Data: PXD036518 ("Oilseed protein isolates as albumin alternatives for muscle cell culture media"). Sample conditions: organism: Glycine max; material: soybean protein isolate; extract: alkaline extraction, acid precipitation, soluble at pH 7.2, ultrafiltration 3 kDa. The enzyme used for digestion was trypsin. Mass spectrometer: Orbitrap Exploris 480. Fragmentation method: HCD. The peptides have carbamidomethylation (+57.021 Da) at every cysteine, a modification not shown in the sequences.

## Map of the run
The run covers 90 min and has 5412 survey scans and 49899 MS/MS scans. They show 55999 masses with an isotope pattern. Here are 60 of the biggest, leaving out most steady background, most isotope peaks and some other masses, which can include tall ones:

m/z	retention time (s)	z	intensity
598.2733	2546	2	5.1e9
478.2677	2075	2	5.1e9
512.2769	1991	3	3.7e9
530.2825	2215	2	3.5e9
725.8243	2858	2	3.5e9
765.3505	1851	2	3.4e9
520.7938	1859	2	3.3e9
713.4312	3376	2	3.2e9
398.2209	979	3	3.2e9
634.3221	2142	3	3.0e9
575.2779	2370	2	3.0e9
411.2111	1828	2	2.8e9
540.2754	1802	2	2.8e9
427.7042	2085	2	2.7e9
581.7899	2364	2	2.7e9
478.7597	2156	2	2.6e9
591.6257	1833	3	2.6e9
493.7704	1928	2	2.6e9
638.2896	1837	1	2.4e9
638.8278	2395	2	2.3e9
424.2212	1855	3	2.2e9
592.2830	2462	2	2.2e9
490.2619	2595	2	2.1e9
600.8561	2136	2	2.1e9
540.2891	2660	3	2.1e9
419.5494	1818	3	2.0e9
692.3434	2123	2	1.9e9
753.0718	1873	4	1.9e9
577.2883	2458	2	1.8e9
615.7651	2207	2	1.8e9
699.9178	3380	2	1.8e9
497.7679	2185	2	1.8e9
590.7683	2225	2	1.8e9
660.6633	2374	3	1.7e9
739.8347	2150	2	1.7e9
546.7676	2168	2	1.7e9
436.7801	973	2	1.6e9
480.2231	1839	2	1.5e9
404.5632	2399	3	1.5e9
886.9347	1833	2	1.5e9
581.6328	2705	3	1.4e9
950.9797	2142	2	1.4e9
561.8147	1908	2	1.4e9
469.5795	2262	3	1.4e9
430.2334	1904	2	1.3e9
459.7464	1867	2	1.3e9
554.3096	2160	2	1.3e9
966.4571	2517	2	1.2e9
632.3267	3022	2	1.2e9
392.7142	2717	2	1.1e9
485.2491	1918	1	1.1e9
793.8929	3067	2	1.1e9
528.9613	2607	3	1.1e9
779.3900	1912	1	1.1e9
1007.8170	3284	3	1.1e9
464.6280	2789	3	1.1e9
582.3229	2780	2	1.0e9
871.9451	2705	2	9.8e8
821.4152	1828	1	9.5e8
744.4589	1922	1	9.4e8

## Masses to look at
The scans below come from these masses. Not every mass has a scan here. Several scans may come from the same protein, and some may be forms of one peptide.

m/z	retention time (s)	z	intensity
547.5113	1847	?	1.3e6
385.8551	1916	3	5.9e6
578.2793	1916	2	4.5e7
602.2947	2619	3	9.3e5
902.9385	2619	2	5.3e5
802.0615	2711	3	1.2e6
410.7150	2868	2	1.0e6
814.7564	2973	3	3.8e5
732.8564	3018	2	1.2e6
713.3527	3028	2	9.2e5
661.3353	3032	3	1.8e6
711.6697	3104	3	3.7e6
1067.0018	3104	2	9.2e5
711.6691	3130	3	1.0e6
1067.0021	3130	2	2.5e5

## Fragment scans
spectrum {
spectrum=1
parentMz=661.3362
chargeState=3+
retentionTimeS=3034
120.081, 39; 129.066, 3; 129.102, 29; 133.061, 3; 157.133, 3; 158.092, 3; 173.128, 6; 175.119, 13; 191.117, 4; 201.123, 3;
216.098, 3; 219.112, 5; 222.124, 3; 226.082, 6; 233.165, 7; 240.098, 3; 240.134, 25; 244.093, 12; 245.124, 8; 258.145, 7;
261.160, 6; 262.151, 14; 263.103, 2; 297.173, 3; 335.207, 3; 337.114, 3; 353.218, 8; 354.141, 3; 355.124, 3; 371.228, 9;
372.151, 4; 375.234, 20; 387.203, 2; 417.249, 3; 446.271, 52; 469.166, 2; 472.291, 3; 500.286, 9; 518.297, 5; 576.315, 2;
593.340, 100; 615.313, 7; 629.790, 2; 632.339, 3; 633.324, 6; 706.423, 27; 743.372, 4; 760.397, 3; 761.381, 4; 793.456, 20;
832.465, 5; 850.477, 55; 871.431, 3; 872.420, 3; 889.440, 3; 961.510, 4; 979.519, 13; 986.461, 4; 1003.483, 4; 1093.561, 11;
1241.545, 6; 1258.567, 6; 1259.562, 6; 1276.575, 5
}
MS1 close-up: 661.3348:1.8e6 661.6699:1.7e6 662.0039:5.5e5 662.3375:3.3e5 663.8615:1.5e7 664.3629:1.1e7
Fragment matches: 175.119: y1 +R, 262.151: y2 +S, 375.234: y3 +I, 446.271: y4 +A, 593.340: y5 +F, 297.173: y5^2, 706.423: y6 +I, 793.456: y7 +S, 850.477: y8 +G, 979.519: y9 +E, 1093.561: y10 +N, 258.145: b2 +EK, 371.228: b3 +L, 518.297: b4 +F, 633.324: b5 +D, 761.381: b6 +Q, 889.440: b7 +Q, 1003.483: b8 +N, 1276.575: b11 +EGS, 158.092: y1-NH3, 245.124: y2-NH3, 576.315: y5-NH3, 832.465: y8-H2O, 961.510: y9-H2O, 240.134: b2-H2O, 353.218: b3-H2O, 500.286: b4-H2O, 615.313: b5-H2O, 743.372: b6-H2O, 871.431: b7-H2O, 872.420: b7-NH3, 986.461: b8-NH3, 1258.567: b11-H2O, 1259.562: b11-NH3, 629.790: b11-H2O^2, 173.128: internal-SI-CO, 191.117: internal-FA-CO, 201.123: internal-SI, 216.098: internal-DQ-CO, 219.112: internal-FA, 233.165: internal-LF-CO, 244.093: internal-DQ, 261.160: internal-LF, 263.103: internal-FD, 372.151: internal-DQQ, 120.081: imm(F)
Peptide matches: {"EKLFDQQNEGSIFAISR": 0.99}
Protein: a variant or close relative of Sucrose-binding protein (SBP, Q04672)

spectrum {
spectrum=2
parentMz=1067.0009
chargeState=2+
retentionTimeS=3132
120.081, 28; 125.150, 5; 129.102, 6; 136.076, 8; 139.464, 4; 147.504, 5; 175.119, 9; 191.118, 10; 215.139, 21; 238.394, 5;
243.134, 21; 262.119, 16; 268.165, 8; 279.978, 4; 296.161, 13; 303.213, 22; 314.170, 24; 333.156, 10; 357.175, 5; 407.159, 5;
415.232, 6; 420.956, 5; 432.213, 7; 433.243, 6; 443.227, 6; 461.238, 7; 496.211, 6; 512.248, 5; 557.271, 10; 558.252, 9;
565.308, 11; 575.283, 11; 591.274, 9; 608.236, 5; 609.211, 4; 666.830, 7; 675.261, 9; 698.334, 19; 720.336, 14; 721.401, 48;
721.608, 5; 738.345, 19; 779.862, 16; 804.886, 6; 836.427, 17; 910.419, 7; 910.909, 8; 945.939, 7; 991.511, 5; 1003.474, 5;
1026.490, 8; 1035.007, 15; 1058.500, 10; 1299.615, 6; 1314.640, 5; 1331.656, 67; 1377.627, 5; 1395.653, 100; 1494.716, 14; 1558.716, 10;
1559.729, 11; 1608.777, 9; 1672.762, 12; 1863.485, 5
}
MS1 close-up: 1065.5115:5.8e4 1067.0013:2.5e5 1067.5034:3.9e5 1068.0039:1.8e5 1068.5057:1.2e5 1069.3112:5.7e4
Fragment matches: 303.213: y2 +RK, 565.308: y4 +FD, 721.401: y6 +GV, 836.427: y7 +N(deam), 1395.653: y12, 698.334: y12^2, 1558.716: y13 +Y, 779.862: y13^2, 1672.762: y14 +N, 910.419: y15^2 +F, 945.939: y16^2 +A, 243.134: b2 +EL, 314.170: b3 +A, 461.238: b4 +F, 575.283: b5 +N, 738.345: b6 +Y, 129.102: y1-H2O, 1331.656: y12-CH4SO, 1494.716: y13-CH4SO, 296.161: b3-H2O, 443.227: b4-H2O, 557.271: b5-H2O, 558.252: b5-NH3, 720.336: b6-H2O, 215.139: a2, 433.243: a4, 1035.007: precursor-CH4SO^2, 262.119: internal-FN, 333.156: internal-AFN, 675.261: internal-PSEM(ox)VN(deam), 120.081: imm(F), 136.076: imm(Y), 1559.729: y13 iso1
Peptide matches: {"ELAFNYPSEM(ox)VN(deam)GVFDRK": 0.95}
Protein: a variant or close relative of Sucrose-binding protein (SBP, Q04672)

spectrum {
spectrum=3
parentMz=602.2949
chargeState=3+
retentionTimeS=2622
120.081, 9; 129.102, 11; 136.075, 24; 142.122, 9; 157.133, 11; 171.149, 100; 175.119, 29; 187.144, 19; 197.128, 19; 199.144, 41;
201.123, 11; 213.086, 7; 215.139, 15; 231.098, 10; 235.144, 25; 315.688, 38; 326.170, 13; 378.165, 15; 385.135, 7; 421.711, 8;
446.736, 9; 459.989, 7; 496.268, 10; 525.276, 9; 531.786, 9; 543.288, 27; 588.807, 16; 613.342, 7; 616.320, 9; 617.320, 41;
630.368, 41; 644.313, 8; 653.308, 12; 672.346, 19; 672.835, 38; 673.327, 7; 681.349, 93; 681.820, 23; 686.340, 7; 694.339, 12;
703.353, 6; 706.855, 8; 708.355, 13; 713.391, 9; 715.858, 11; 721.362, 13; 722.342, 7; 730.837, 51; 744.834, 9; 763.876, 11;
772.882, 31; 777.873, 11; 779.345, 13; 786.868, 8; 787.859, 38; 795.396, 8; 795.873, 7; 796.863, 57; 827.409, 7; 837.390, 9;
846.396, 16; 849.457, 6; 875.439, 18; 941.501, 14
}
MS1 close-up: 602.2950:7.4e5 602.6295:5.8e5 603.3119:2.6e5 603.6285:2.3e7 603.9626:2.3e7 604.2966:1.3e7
Fragment matches: 175.119: y1 +R, 721.362: y5, 849.457: y6 +K, 653.308: y10^2, 681.820: y11^2 +G, 795.873: y13^2 +EV, 846.396: y14^2 +T, 215.139: b2 +LT, 616.320: y4-H2O, 703.353: y5-H2O, 722.342: y12-H2O^2, 786.868: y13-H2O^2, 837.390: y14-H2O^2, 197.128: b2-H2O, 326.170: b3-H2O, 694.339: b7-H2O, 187.144: a2
Peptide matches: {"LTEVGPDDEKSW(diox)LQR": 0.85}
Protein: a variant or close relative of Sucrose-binding protein (SBP, Q04672)

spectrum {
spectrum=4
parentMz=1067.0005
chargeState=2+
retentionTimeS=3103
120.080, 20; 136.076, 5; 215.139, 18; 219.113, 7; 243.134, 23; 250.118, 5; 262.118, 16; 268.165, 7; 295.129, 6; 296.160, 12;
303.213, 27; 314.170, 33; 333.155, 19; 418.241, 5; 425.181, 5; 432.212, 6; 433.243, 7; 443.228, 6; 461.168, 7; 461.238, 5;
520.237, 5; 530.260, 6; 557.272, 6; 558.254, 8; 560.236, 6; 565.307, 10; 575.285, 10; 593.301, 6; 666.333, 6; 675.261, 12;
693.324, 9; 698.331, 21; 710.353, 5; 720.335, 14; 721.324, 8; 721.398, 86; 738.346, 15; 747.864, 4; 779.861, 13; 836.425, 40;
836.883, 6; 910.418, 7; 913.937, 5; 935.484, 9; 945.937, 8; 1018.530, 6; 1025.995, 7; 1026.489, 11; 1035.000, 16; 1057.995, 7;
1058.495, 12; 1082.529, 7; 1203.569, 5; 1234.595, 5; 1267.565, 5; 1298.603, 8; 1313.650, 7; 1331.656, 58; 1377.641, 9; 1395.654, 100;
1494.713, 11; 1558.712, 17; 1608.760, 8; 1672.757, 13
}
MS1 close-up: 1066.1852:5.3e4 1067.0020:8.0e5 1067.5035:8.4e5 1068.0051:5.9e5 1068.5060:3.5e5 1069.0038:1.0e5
Same precursor as scan 2 and at about the same time. The peaks in common include that scan's y7, y12, y12^2, y13, y13^2, y14, y15^2 and y16^2.
Fragment matches: 303.213: y2 +RK, 418.241: y3 +D, 565.307: y4 +F, 721.398: y6 +GV, 836.425: y7 +N(deam), 935.484: y8 +V, 1082.529: y9 +M(ox), 1298.603: y11 +SE, 1395.654: y12 +P, 698.331: y12^2, 1558.712: y13 +Y, 779.861: y13^2, 1672.757: y14 +N, 836.883: y14^2, 910.418: y15^2 +F, 945.937: y16^2 +A, 243.134: b2 +EL, 314.170: b3 +A, 461.238: b4 +F, 575.285: b5 +N, 738.346: b6 +Y, 1018.530: y9-CH4SO, 1331.656: y12-CH4SO, 1377.641: y12-H2O, 666.333: y12-CH4SO^2, 1494.713: y13-CH4SO, 747.864: y13-CH4SO^2, 1608.760: y14-CH4SO, 913.937: y16-CH4SO^2, 296.160: b3-H2O, 443.228: b4-H2O, 557.272: b5-H2O, 558.254: b5-NH3, 720.335: b6-H2O, 721.324: b6-NH3, 215.139: a2, 433.243: a4, 710.353: a6, 1035.000: precursor-CH4SO^2, 1057.995: precursor-H2O^2, 1058.495: precursor-NH3^2, 219.113: internal-AF, 262.118: internal-FN, 333.155: internal-AFN, 425.181: internal-FNY, 461.168: internal-PSEM(ox), 560.236: internal-PSEM(ox)V, 675.261: internal-PSEM(ox)VN(deam), 120.080: imm(F), 136.076: imm(Y)
Peptide matches: {"ELAFNYPSEM(ox)VN(deam)GVFDRK": 0.99}
Protein: a variant or close relative of Sucrose-binding protein (SBP, Q04672)

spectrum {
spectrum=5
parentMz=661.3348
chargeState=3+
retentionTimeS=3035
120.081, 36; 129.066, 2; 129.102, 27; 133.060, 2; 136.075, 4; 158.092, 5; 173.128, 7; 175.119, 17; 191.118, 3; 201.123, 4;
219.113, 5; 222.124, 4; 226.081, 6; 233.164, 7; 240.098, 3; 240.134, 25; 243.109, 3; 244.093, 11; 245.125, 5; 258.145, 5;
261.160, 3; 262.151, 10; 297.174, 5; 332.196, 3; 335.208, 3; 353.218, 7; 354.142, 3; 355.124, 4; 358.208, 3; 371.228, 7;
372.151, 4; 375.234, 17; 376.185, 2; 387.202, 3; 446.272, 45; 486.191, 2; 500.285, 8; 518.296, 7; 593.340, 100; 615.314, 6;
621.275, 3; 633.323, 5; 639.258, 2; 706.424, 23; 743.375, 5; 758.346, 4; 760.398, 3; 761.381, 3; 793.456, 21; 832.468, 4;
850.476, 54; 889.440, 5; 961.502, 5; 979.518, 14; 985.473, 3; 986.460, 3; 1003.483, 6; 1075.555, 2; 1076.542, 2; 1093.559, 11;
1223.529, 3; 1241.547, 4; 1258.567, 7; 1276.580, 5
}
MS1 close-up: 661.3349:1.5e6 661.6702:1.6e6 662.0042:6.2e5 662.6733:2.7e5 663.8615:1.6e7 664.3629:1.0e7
Same precursor as scan 1 and at about the same time. The peaks in common include scan 1's y4, y5, y5^2, y6, y7, y8, y9 and y10.
Fragment matches: 175.119: y1 +R, 262.151: y2 +S, 375.234: y3 +I, 446.272: y4 +A, 593.340: y5 +F, 297.174: y5^2, 706.424: y6 +I, 793.456: y7 +S, 850.476: y8 +G, 979.518: y9 +E, 1093.559: y10 +N, 258.145: b2 +EK, 371.228: b3 +L, 518.296: b4 +F, 633.323: b5 +D, 761.381: b6 +Q, 889.440: b7 +Q, 1003.483: b8 +N, 1276.580: b11 +EGS, 158.092: y1-NH3, 245.125: y2-NH3, 358.208: y3-NH3, 832.468: y8-H2O, 961.502: y9-H2O, 1075.555: y10-H2O, 1076.542: y10-NH3, 240.134: b2-H2O, 353.218: b3-H2O, 500.285: b4-H2O, 615.314: b5-H2O, 743.375: b6-H2O, 985.473: b8-H2O, 986.460: b8-NH3, 1258.567: b11-H2O, 173.128: internal-SI-CO, 191.118: internal-FA-CO, 201.123: internal-SI, 219.113: internal-FA, 233.164: internal-LF-CO, 243.109: internal-QN, 244.093: internal-DQ, 261.160: internal-LF, 332.196: internal-IFA, 372.151: internal-DQQ, 376.185: internal-LFD, 486.191: internal-DQQN, 120.081: imm(F)
Peptide matches: {"EKLFDQQNEGSIFAISR": 0.99}
Protein: a variant or close relative of Sucrose-binding protein (SBP, Q04672)

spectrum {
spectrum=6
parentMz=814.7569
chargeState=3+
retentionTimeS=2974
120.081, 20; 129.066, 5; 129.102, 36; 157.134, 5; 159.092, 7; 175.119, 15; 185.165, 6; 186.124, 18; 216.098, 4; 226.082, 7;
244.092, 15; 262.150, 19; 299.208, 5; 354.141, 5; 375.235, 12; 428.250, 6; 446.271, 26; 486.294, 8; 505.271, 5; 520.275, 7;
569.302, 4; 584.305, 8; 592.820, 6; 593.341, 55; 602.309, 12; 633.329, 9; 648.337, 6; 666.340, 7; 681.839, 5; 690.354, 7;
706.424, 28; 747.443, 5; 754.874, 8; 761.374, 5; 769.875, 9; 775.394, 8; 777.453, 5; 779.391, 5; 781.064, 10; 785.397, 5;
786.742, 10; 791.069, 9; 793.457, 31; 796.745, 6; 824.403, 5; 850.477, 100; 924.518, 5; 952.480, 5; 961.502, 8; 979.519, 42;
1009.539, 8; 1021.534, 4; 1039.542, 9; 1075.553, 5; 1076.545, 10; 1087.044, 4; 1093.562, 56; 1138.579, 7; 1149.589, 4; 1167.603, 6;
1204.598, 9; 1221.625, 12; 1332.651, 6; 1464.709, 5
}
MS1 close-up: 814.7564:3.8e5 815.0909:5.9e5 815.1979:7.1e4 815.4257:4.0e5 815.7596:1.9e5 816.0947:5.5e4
Compared with scan 1, the neutral mass is about 460.26 Da heavier. Shared peaks include that scan's y2, y3, y4, y5, y6, y7, y8 and y9. Shifted by that mass: that scan's b6 to 1221.625 (b9 here).
Fragment matches: 175.119: y1 +R, 262.150: y2 +S, 375.235: y3 +I, 446.271: y4 +A, 593.341: y5 +F, 706.424: y6 +I, 793.457: y7 +S, 850.477: y8 +G, 979.519: y9 +E, 1464.709: y13, 186.124: b2 +GK, 299.208: b3 +L, 428.250: b4 +E, 1221.625: b9, 961.502: y9-H2O, 1076.545: b8-NH3, 1204.598: b9-NH3, 666.340: b10-H2O^2, 216.098: internal-DQ-CO, 244.092: internal-DQ, 120.081: imm(F)
Peptide matches: {"GKLEK(hex)LFDQQNEGSIFAISR": 0.90}
Protein: a variant or close relative of Sucrose-binding protein (SBP, Q04672)

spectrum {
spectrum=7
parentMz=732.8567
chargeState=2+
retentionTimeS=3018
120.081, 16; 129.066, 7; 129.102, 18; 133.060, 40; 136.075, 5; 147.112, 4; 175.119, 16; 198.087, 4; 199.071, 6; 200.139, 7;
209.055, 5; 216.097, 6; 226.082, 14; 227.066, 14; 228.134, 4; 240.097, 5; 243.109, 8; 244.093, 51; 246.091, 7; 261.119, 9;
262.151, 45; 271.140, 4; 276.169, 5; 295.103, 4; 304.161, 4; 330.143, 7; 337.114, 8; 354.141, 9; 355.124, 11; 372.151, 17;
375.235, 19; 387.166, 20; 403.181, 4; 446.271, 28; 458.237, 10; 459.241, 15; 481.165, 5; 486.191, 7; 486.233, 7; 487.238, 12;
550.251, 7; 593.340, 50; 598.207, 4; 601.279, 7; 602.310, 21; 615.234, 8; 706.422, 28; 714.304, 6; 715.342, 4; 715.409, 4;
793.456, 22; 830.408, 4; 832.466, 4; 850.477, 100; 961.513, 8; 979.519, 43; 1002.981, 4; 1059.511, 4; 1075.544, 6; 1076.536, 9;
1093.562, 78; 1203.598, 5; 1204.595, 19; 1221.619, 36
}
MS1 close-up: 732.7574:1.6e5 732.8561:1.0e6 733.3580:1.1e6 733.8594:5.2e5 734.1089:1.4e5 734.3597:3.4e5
Against scan 5, this peptide measures about 517.28 Da lighter. Shared peaks include that scan's y3, y4, y5, y6, y7, y8, y9 and y10. Shifted by that mass: that scan's b6 to 244.093 (b2 here), b7 to 372.151 (b3 here), b8 to 486.191 (b4 here).
Fragment matches: 175.119: y1 +R, 262.151: y2 +S, 375.235: y3 +I, 446.271: y4 +A, 593.340: y5 +F, 706.422: y6 +I, 793.456: y7 +S, 850.477: y8 +G, 979.519: y9 +E, 1093.562: y10 +N, 1221.619: y11 +Q, 244.093: b2 +DQ, 372.151: b3 +Q, 486.191: b4 +N, 615.234: b5 +E, 832.466: y8-H2O, 961.513: y9-H2O, 1075.544: y10-H2O, 1076.536: y10-NH3, 1204.595: y11-NH3, 602.310: y11-H2O^2, 226.082: b2-H2O, 227.066: b2-NH3, 354.141: b3-H2O, 355.124: b3-NH3, 598.207: b5-NH3, 216.097: a2, 243.109: internal-QN, 120.081: imm(F)
Peptide matches: {"DQQNEGSIFAISR": 0.99}
Protein: a variant or close relative of Sucrose-binding protein (SBP, Q04672)

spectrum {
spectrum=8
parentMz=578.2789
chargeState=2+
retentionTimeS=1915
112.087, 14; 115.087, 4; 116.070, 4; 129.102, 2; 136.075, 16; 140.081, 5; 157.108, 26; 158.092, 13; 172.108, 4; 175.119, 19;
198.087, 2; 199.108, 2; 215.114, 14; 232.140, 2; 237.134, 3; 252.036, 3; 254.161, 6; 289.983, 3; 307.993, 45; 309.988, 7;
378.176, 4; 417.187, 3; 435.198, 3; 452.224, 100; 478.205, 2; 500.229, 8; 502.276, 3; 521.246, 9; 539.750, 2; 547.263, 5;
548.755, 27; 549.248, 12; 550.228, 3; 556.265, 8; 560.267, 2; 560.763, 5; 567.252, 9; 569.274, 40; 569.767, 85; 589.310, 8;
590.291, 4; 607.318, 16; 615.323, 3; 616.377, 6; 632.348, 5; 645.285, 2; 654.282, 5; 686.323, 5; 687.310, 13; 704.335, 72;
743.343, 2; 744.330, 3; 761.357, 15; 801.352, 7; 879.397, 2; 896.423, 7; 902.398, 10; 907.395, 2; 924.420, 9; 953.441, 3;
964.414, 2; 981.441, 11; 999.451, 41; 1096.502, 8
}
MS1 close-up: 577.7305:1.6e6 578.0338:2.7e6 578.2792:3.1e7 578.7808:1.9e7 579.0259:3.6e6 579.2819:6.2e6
Fragment matches: 175.119: y1 +R, 232.140: y2 +G, 452.224: y4 +GY, 567.252: y5 +N(deam), 654.282: y6 +S, 801.352: y7 +F, 902.398: y8 +T, 999.451: y9 +P, 500.229: y9^2, 254.161: b2 +RP, 502.276: b4 +TF, 589.310: b5 +S, 704.335: b6 +N(deam), 761.357: b7 +G, 924.420: b8 +Y, 981.441: b9 +G, 157.108: y1-H2O, 158.092: y1-NH3, 215.114: y2-NH3, 378.176: y3-NH3, 435.198: y4-NH3, 550.228: y5-NH3, 237.134: b2-NH3, 686.323: b6-H2O, 687.310: b6-NH3, 743.343: b7-H2O, 744.330: b7-NH3, 907.395: b8-NH3, 964.414: b9-NH3, 896.423: a8, 953.441: a9, 569.274: precursor-H2O^2, 569.767: precursor-NH3^2, 199.108: internal-PT, 112.087: imm(R-NH3), 136.075: imm(Y)
Peptide matches: {"RPTFSN(deam)GYGR": 0.99}
Protein: a variant or close relative of Sucrose-binding protein (SBP, Q04672)

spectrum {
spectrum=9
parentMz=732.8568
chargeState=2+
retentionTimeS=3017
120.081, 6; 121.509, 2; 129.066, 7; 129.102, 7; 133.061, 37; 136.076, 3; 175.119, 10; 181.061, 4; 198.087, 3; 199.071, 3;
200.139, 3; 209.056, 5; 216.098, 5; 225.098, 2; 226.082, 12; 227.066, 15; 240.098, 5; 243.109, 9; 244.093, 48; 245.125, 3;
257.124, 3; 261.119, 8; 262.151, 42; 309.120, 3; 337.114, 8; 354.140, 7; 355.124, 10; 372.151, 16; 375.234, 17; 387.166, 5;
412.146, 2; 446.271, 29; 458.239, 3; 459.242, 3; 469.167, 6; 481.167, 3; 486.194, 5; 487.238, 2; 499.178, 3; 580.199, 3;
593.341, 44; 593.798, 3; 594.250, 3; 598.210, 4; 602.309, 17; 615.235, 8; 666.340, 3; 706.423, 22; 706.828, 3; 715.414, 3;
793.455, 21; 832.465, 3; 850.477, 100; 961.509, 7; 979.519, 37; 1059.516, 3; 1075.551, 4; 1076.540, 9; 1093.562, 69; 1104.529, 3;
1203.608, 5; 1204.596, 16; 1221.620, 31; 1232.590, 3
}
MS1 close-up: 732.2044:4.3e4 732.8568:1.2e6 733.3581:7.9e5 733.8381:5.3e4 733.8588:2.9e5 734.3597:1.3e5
Same precursor as scan 7 and at about the same time. The peaks in common include that scan's y4, y5, y6, y7, y8, y9, y10 and y11.
Fragment matches: 175.119: y1 +R, 262.151: y2 +S, 375.234: y3 +I, 446.271: y4 +A, 593.341: y5 +F, 706.423: y6 +I, 793.455: y7 +S, 850.477: y8 +G, 979.519: y9 +E, 1093.562: y10 +N, 1221.620: y11 +Q, 244.093: b2 +DQ, 372.151: b3 +Q, 486.194: b4 +N, 615.235: b5 +E, 245.125: y2-NH3, 832.465: y8-H2O, 961.509: y9-H2O, 1075.551: y10-H2O, 1076.540: y10-NH3, 1203.608: y11-H2O, 1204.596: y11-NH3, 602.309: y11-H2O^2, 666.340: y12-H2O^2, 226.082: b2-H2O, 227.066: b2-NH3, 354.140: b3-H2O, 355.124: b3-NH3, 469.167: b4-NH3, 598.210: b5-NH3, 216.098: a2, 243.109: internal-QN, 257.124: internal-QQ, 120.081: imm(F)
Peptide matches: {"DQQNEGSIFAISR": 0.99}
Protein: a variant or close relative of Sucrose-binding protein (SBP, Q04672)

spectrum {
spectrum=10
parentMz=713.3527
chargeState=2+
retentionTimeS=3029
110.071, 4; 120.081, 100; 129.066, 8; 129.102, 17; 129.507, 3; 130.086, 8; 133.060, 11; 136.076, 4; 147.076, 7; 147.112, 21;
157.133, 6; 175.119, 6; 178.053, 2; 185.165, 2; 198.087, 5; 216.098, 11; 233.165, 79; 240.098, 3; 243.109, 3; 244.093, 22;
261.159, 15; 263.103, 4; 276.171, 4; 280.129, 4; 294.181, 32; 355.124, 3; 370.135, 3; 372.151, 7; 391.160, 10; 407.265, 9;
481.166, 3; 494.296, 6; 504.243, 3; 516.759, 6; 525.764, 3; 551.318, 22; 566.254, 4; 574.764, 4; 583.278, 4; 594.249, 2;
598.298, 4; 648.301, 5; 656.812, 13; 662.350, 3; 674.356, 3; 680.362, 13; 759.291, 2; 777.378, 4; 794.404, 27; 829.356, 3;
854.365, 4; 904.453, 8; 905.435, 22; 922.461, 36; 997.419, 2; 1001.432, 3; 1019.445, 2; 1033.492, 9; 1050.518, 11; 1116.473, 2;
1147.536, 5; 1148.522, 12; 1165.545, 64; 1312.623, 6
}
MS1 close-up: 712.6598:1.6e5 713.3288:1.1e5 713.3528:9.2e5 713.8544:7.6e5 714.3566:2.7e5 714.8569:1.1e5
Fragment matches: 147.112: y1 +K, 294.181: y2 +F, 407.265: y3 +I, 494.296: y4 +S, 551.318: y5 +G, 680.362: y6 +E, 794.404: y7 +N, 922.461: y8 +Q, 1050.518: y9 +Q, 525.764: y9^2, 1165.545: y10 +N(deam), 583.278: y10^2, 1312.623: y11 +F, 656.812: y11^2, 261.159: b2 +LF, 504.243: b4 +N(deam)Q, 1019.445: b9, 129.102: y1-H2O, 130.086: y1-NH3, 276.171: y2-H2O, 662.350: y6-H2O, 777.378: y7-NH3, 904.453: y8-H2O, 905.435: y8-NH3, 1033.492: y9-NH3, 516.759: y9-H2O^2, 1147.536: y10-H2O, 1148.522: y10-NH3, 574.764: y10-NH3^2, 648.301: y11-NH3^2, 1001.432: b9-H2O, 233.165: a2, 216.098: internal-N(deam)Q-CO, 243.109: internal-QN, 244.093: internal-N(deam)Q, 263.103: internal-FN(deam), 372.151: internal-N(deam)QQ, 391.160: internal-FN(deam)Q, 120.081: imm(F)
Peptide matches: {"LFN(deam)QQNEGSIFK": 0.99}
Protein: a variant or close relative of Sucrose-binding protein (SBP, Q04672)

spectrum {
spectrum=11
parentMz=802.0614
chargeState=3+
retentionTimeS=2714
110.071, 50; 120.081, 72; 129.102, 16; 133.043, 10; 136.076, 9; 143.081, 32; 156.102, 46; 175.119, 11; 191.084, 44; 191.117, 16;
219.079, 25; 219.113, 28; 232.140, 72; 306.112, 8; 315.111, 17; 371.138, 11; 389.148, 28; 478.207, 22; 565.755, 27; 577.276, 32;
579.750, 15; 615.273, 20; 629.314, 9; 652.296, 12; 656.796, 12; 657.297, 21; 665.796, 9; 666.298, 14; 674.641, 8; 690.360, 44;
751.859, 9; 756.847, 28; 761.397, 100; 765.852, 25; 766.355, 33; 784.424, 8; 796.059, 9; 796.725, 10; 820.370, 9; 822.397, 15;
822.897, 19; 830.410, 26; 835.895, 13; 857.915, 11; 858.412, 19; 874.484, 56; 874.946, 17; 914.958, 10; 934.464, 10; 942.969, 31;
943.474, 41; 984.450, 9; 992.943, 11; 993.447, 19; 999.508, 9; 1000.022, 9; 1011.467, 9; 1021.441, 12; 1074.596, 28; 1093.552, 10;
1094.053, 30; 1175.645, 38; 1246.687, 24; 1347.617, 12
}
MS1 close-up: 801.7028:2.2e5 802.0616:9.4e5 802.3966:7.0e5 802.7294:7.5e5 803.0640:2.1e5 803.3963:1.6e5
Fragment matches: 175.119: y1 +R, 232.140: y2 +G, 478.207: y4 +MD, 577.276: y5 +V, 690.360: y6 +L, 761.397: y7 +A, 874.484: y8 +I, 1074.596: y9 +K(lac), 1175.645: y10 +T, 1246.687: y11 +A, 942.969: y16^2, 999.508: y17^2 +I, 1093.552: y19^2 +ST, 219.079: b2 +SM, 306.112: b3 +S, 657.297: b6 +TIH, 820.370: b7 +Y, 1021.441: b9 +NS, 579.750: b10^2 +H, 615.273: b11^2 +A, 665.796: b12^2 +T, 765.852: b13^2 +K(lac), 822.397: b14^2 +I, 857.915: b15^2 +A, 934.464: y16-NH3^2, 389.148: b4-H2O, 656.796: b12-H2O^2, 756.847: b13-H2O^2, 191.084: a2, 993.447: a9, 796.059: precursor-H2O^3, 110.071: imm(H), 136.076: imm(Y), 666.298: b12^2 iso1, 766.355: b13^2 iso1, 822.897: b14^2 iso1, 858.412: b15^2 iso1, 943.474: y16^2 iso1
Peptide matches: {"SMSTIHYNSHATK(lac)IALVMDGR": 0.75}
Protein: a variant or close relative of Sucrose-binding protein (SBP, Q04672), if the peptide is right

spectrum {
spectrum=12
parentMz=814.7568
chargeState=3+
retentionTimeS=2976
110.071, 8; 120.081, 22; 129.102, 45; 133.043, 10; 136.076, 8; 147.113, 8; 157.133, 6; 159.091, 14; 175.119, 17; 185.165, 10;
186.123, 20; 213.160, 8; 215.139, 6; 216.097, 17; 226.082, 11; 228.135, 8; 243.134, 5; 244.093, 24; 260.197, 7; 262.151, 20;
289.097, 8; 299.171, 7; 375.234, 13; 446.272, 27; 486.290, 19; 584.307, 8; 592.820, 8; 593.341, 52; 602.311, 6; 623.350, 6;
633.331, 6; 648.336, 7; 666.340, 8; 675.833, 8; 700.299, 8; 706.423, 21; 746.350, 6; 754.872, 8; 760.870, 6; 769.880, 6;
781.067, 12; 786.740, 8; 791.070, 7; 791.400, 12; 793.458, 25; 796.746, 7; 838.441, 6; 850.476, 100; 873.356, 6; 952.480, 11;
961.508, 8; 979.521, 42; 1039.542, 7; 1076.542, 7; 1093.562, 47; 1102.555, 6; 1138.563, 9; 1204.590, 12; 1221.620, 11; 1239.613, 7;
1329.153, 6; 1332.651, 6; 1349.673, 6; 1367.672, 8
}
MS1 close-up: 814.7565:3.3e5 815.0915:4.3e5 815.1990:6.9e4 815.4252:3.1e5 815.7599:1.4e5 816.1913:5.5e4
Same precursor as scan 6 and at about the same time. Shared peaks include scan 6's y2, y3, y4, y5, y6, y7, y8 and y9.
Fragment matches: 175.119: y1 +R, 262.151: y2 +S, 375.234: y3 +I, 446.272: y4 +A, 593.341: y5 +F, 706.423: y6 +I, 793.458: y7 +S, 850.476: y8 +G, 979.521: y9 +E, 186.123: b2 +GK, 1076.542: b8-NH3, 602.311: b9-H2O^2, 666.340: b10-H2O^2, 1221.620: precursor^2, 215.139: internal-LE-CO, 216.097: internal-DQ-CO, 243.134: internal-LE, 244.093: internal-DQ, 120.081: imm(F)
Peptide matches: {"GKLEK(hex)LFDQQNEGSIFAISR": 0.85}
Protein: a variant or close relative of Sucrose-binding protein (SBP, Q04672)

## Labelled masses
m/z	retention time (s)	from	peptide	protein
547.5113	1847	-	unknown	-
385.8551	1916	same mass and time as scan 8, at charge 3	RPTFSN(deam)GYGR	a variant or close relative of SBP
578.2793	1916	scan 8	RPTFSN(deam)GYGR	a variant or close relative of SBP
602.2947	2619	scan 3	LTEVGPDDEKSW(diox)LQR	a variant or close relative of SBP
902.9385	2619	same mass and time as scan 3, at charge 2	LTEVGPDDEKSW(diox)LQR	a variant or close relative of SBP
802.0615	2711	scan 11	SMSTIHYNSHATK(lac)IALVMDGR (uncertain)	a variant or close relative of SBP, if the peptide is right
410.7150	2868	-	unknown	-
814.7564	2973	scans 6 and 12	GKLEK(hex)LFDQQNEGSIFAISR	a variant or close relative of SBP
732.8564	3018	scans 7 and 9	DQQNEGSIFAISR	a variant or close relative of SBP
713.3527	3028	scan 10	LFN(deam)QQNEGSIFK	a variant or close relative of SBP
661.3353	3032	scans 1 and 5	EKLFDQQNEGSIFAISR	a variant or close relative of SBP
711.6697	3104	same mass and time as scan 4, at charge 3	ELAFNYPSEM(ox)VN(deam)GVFDRK	a variant or close relative of SBP
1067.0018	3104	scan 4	ELAFNYPSEM(ox)VN(deam)GVFDRK	a variant or close relative of SBP
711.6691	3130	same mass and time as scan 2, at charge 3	ELAFNYPSEM(ox)VN(deam)GVFDRK	a variant or close relative of SBP
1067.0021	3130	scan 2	ELAFNYPSEM(ox)VN(deam)GVFDRK	a variant or close relative of SBP

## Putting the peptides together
- Scans 1, 2, 3, 4, 5, 6, 7, 8, 9, 10 and 12: 7 peptides of Sucrose-binding protein (SBP, Q04672) or of its close relatives. Scan 11 may belong here too.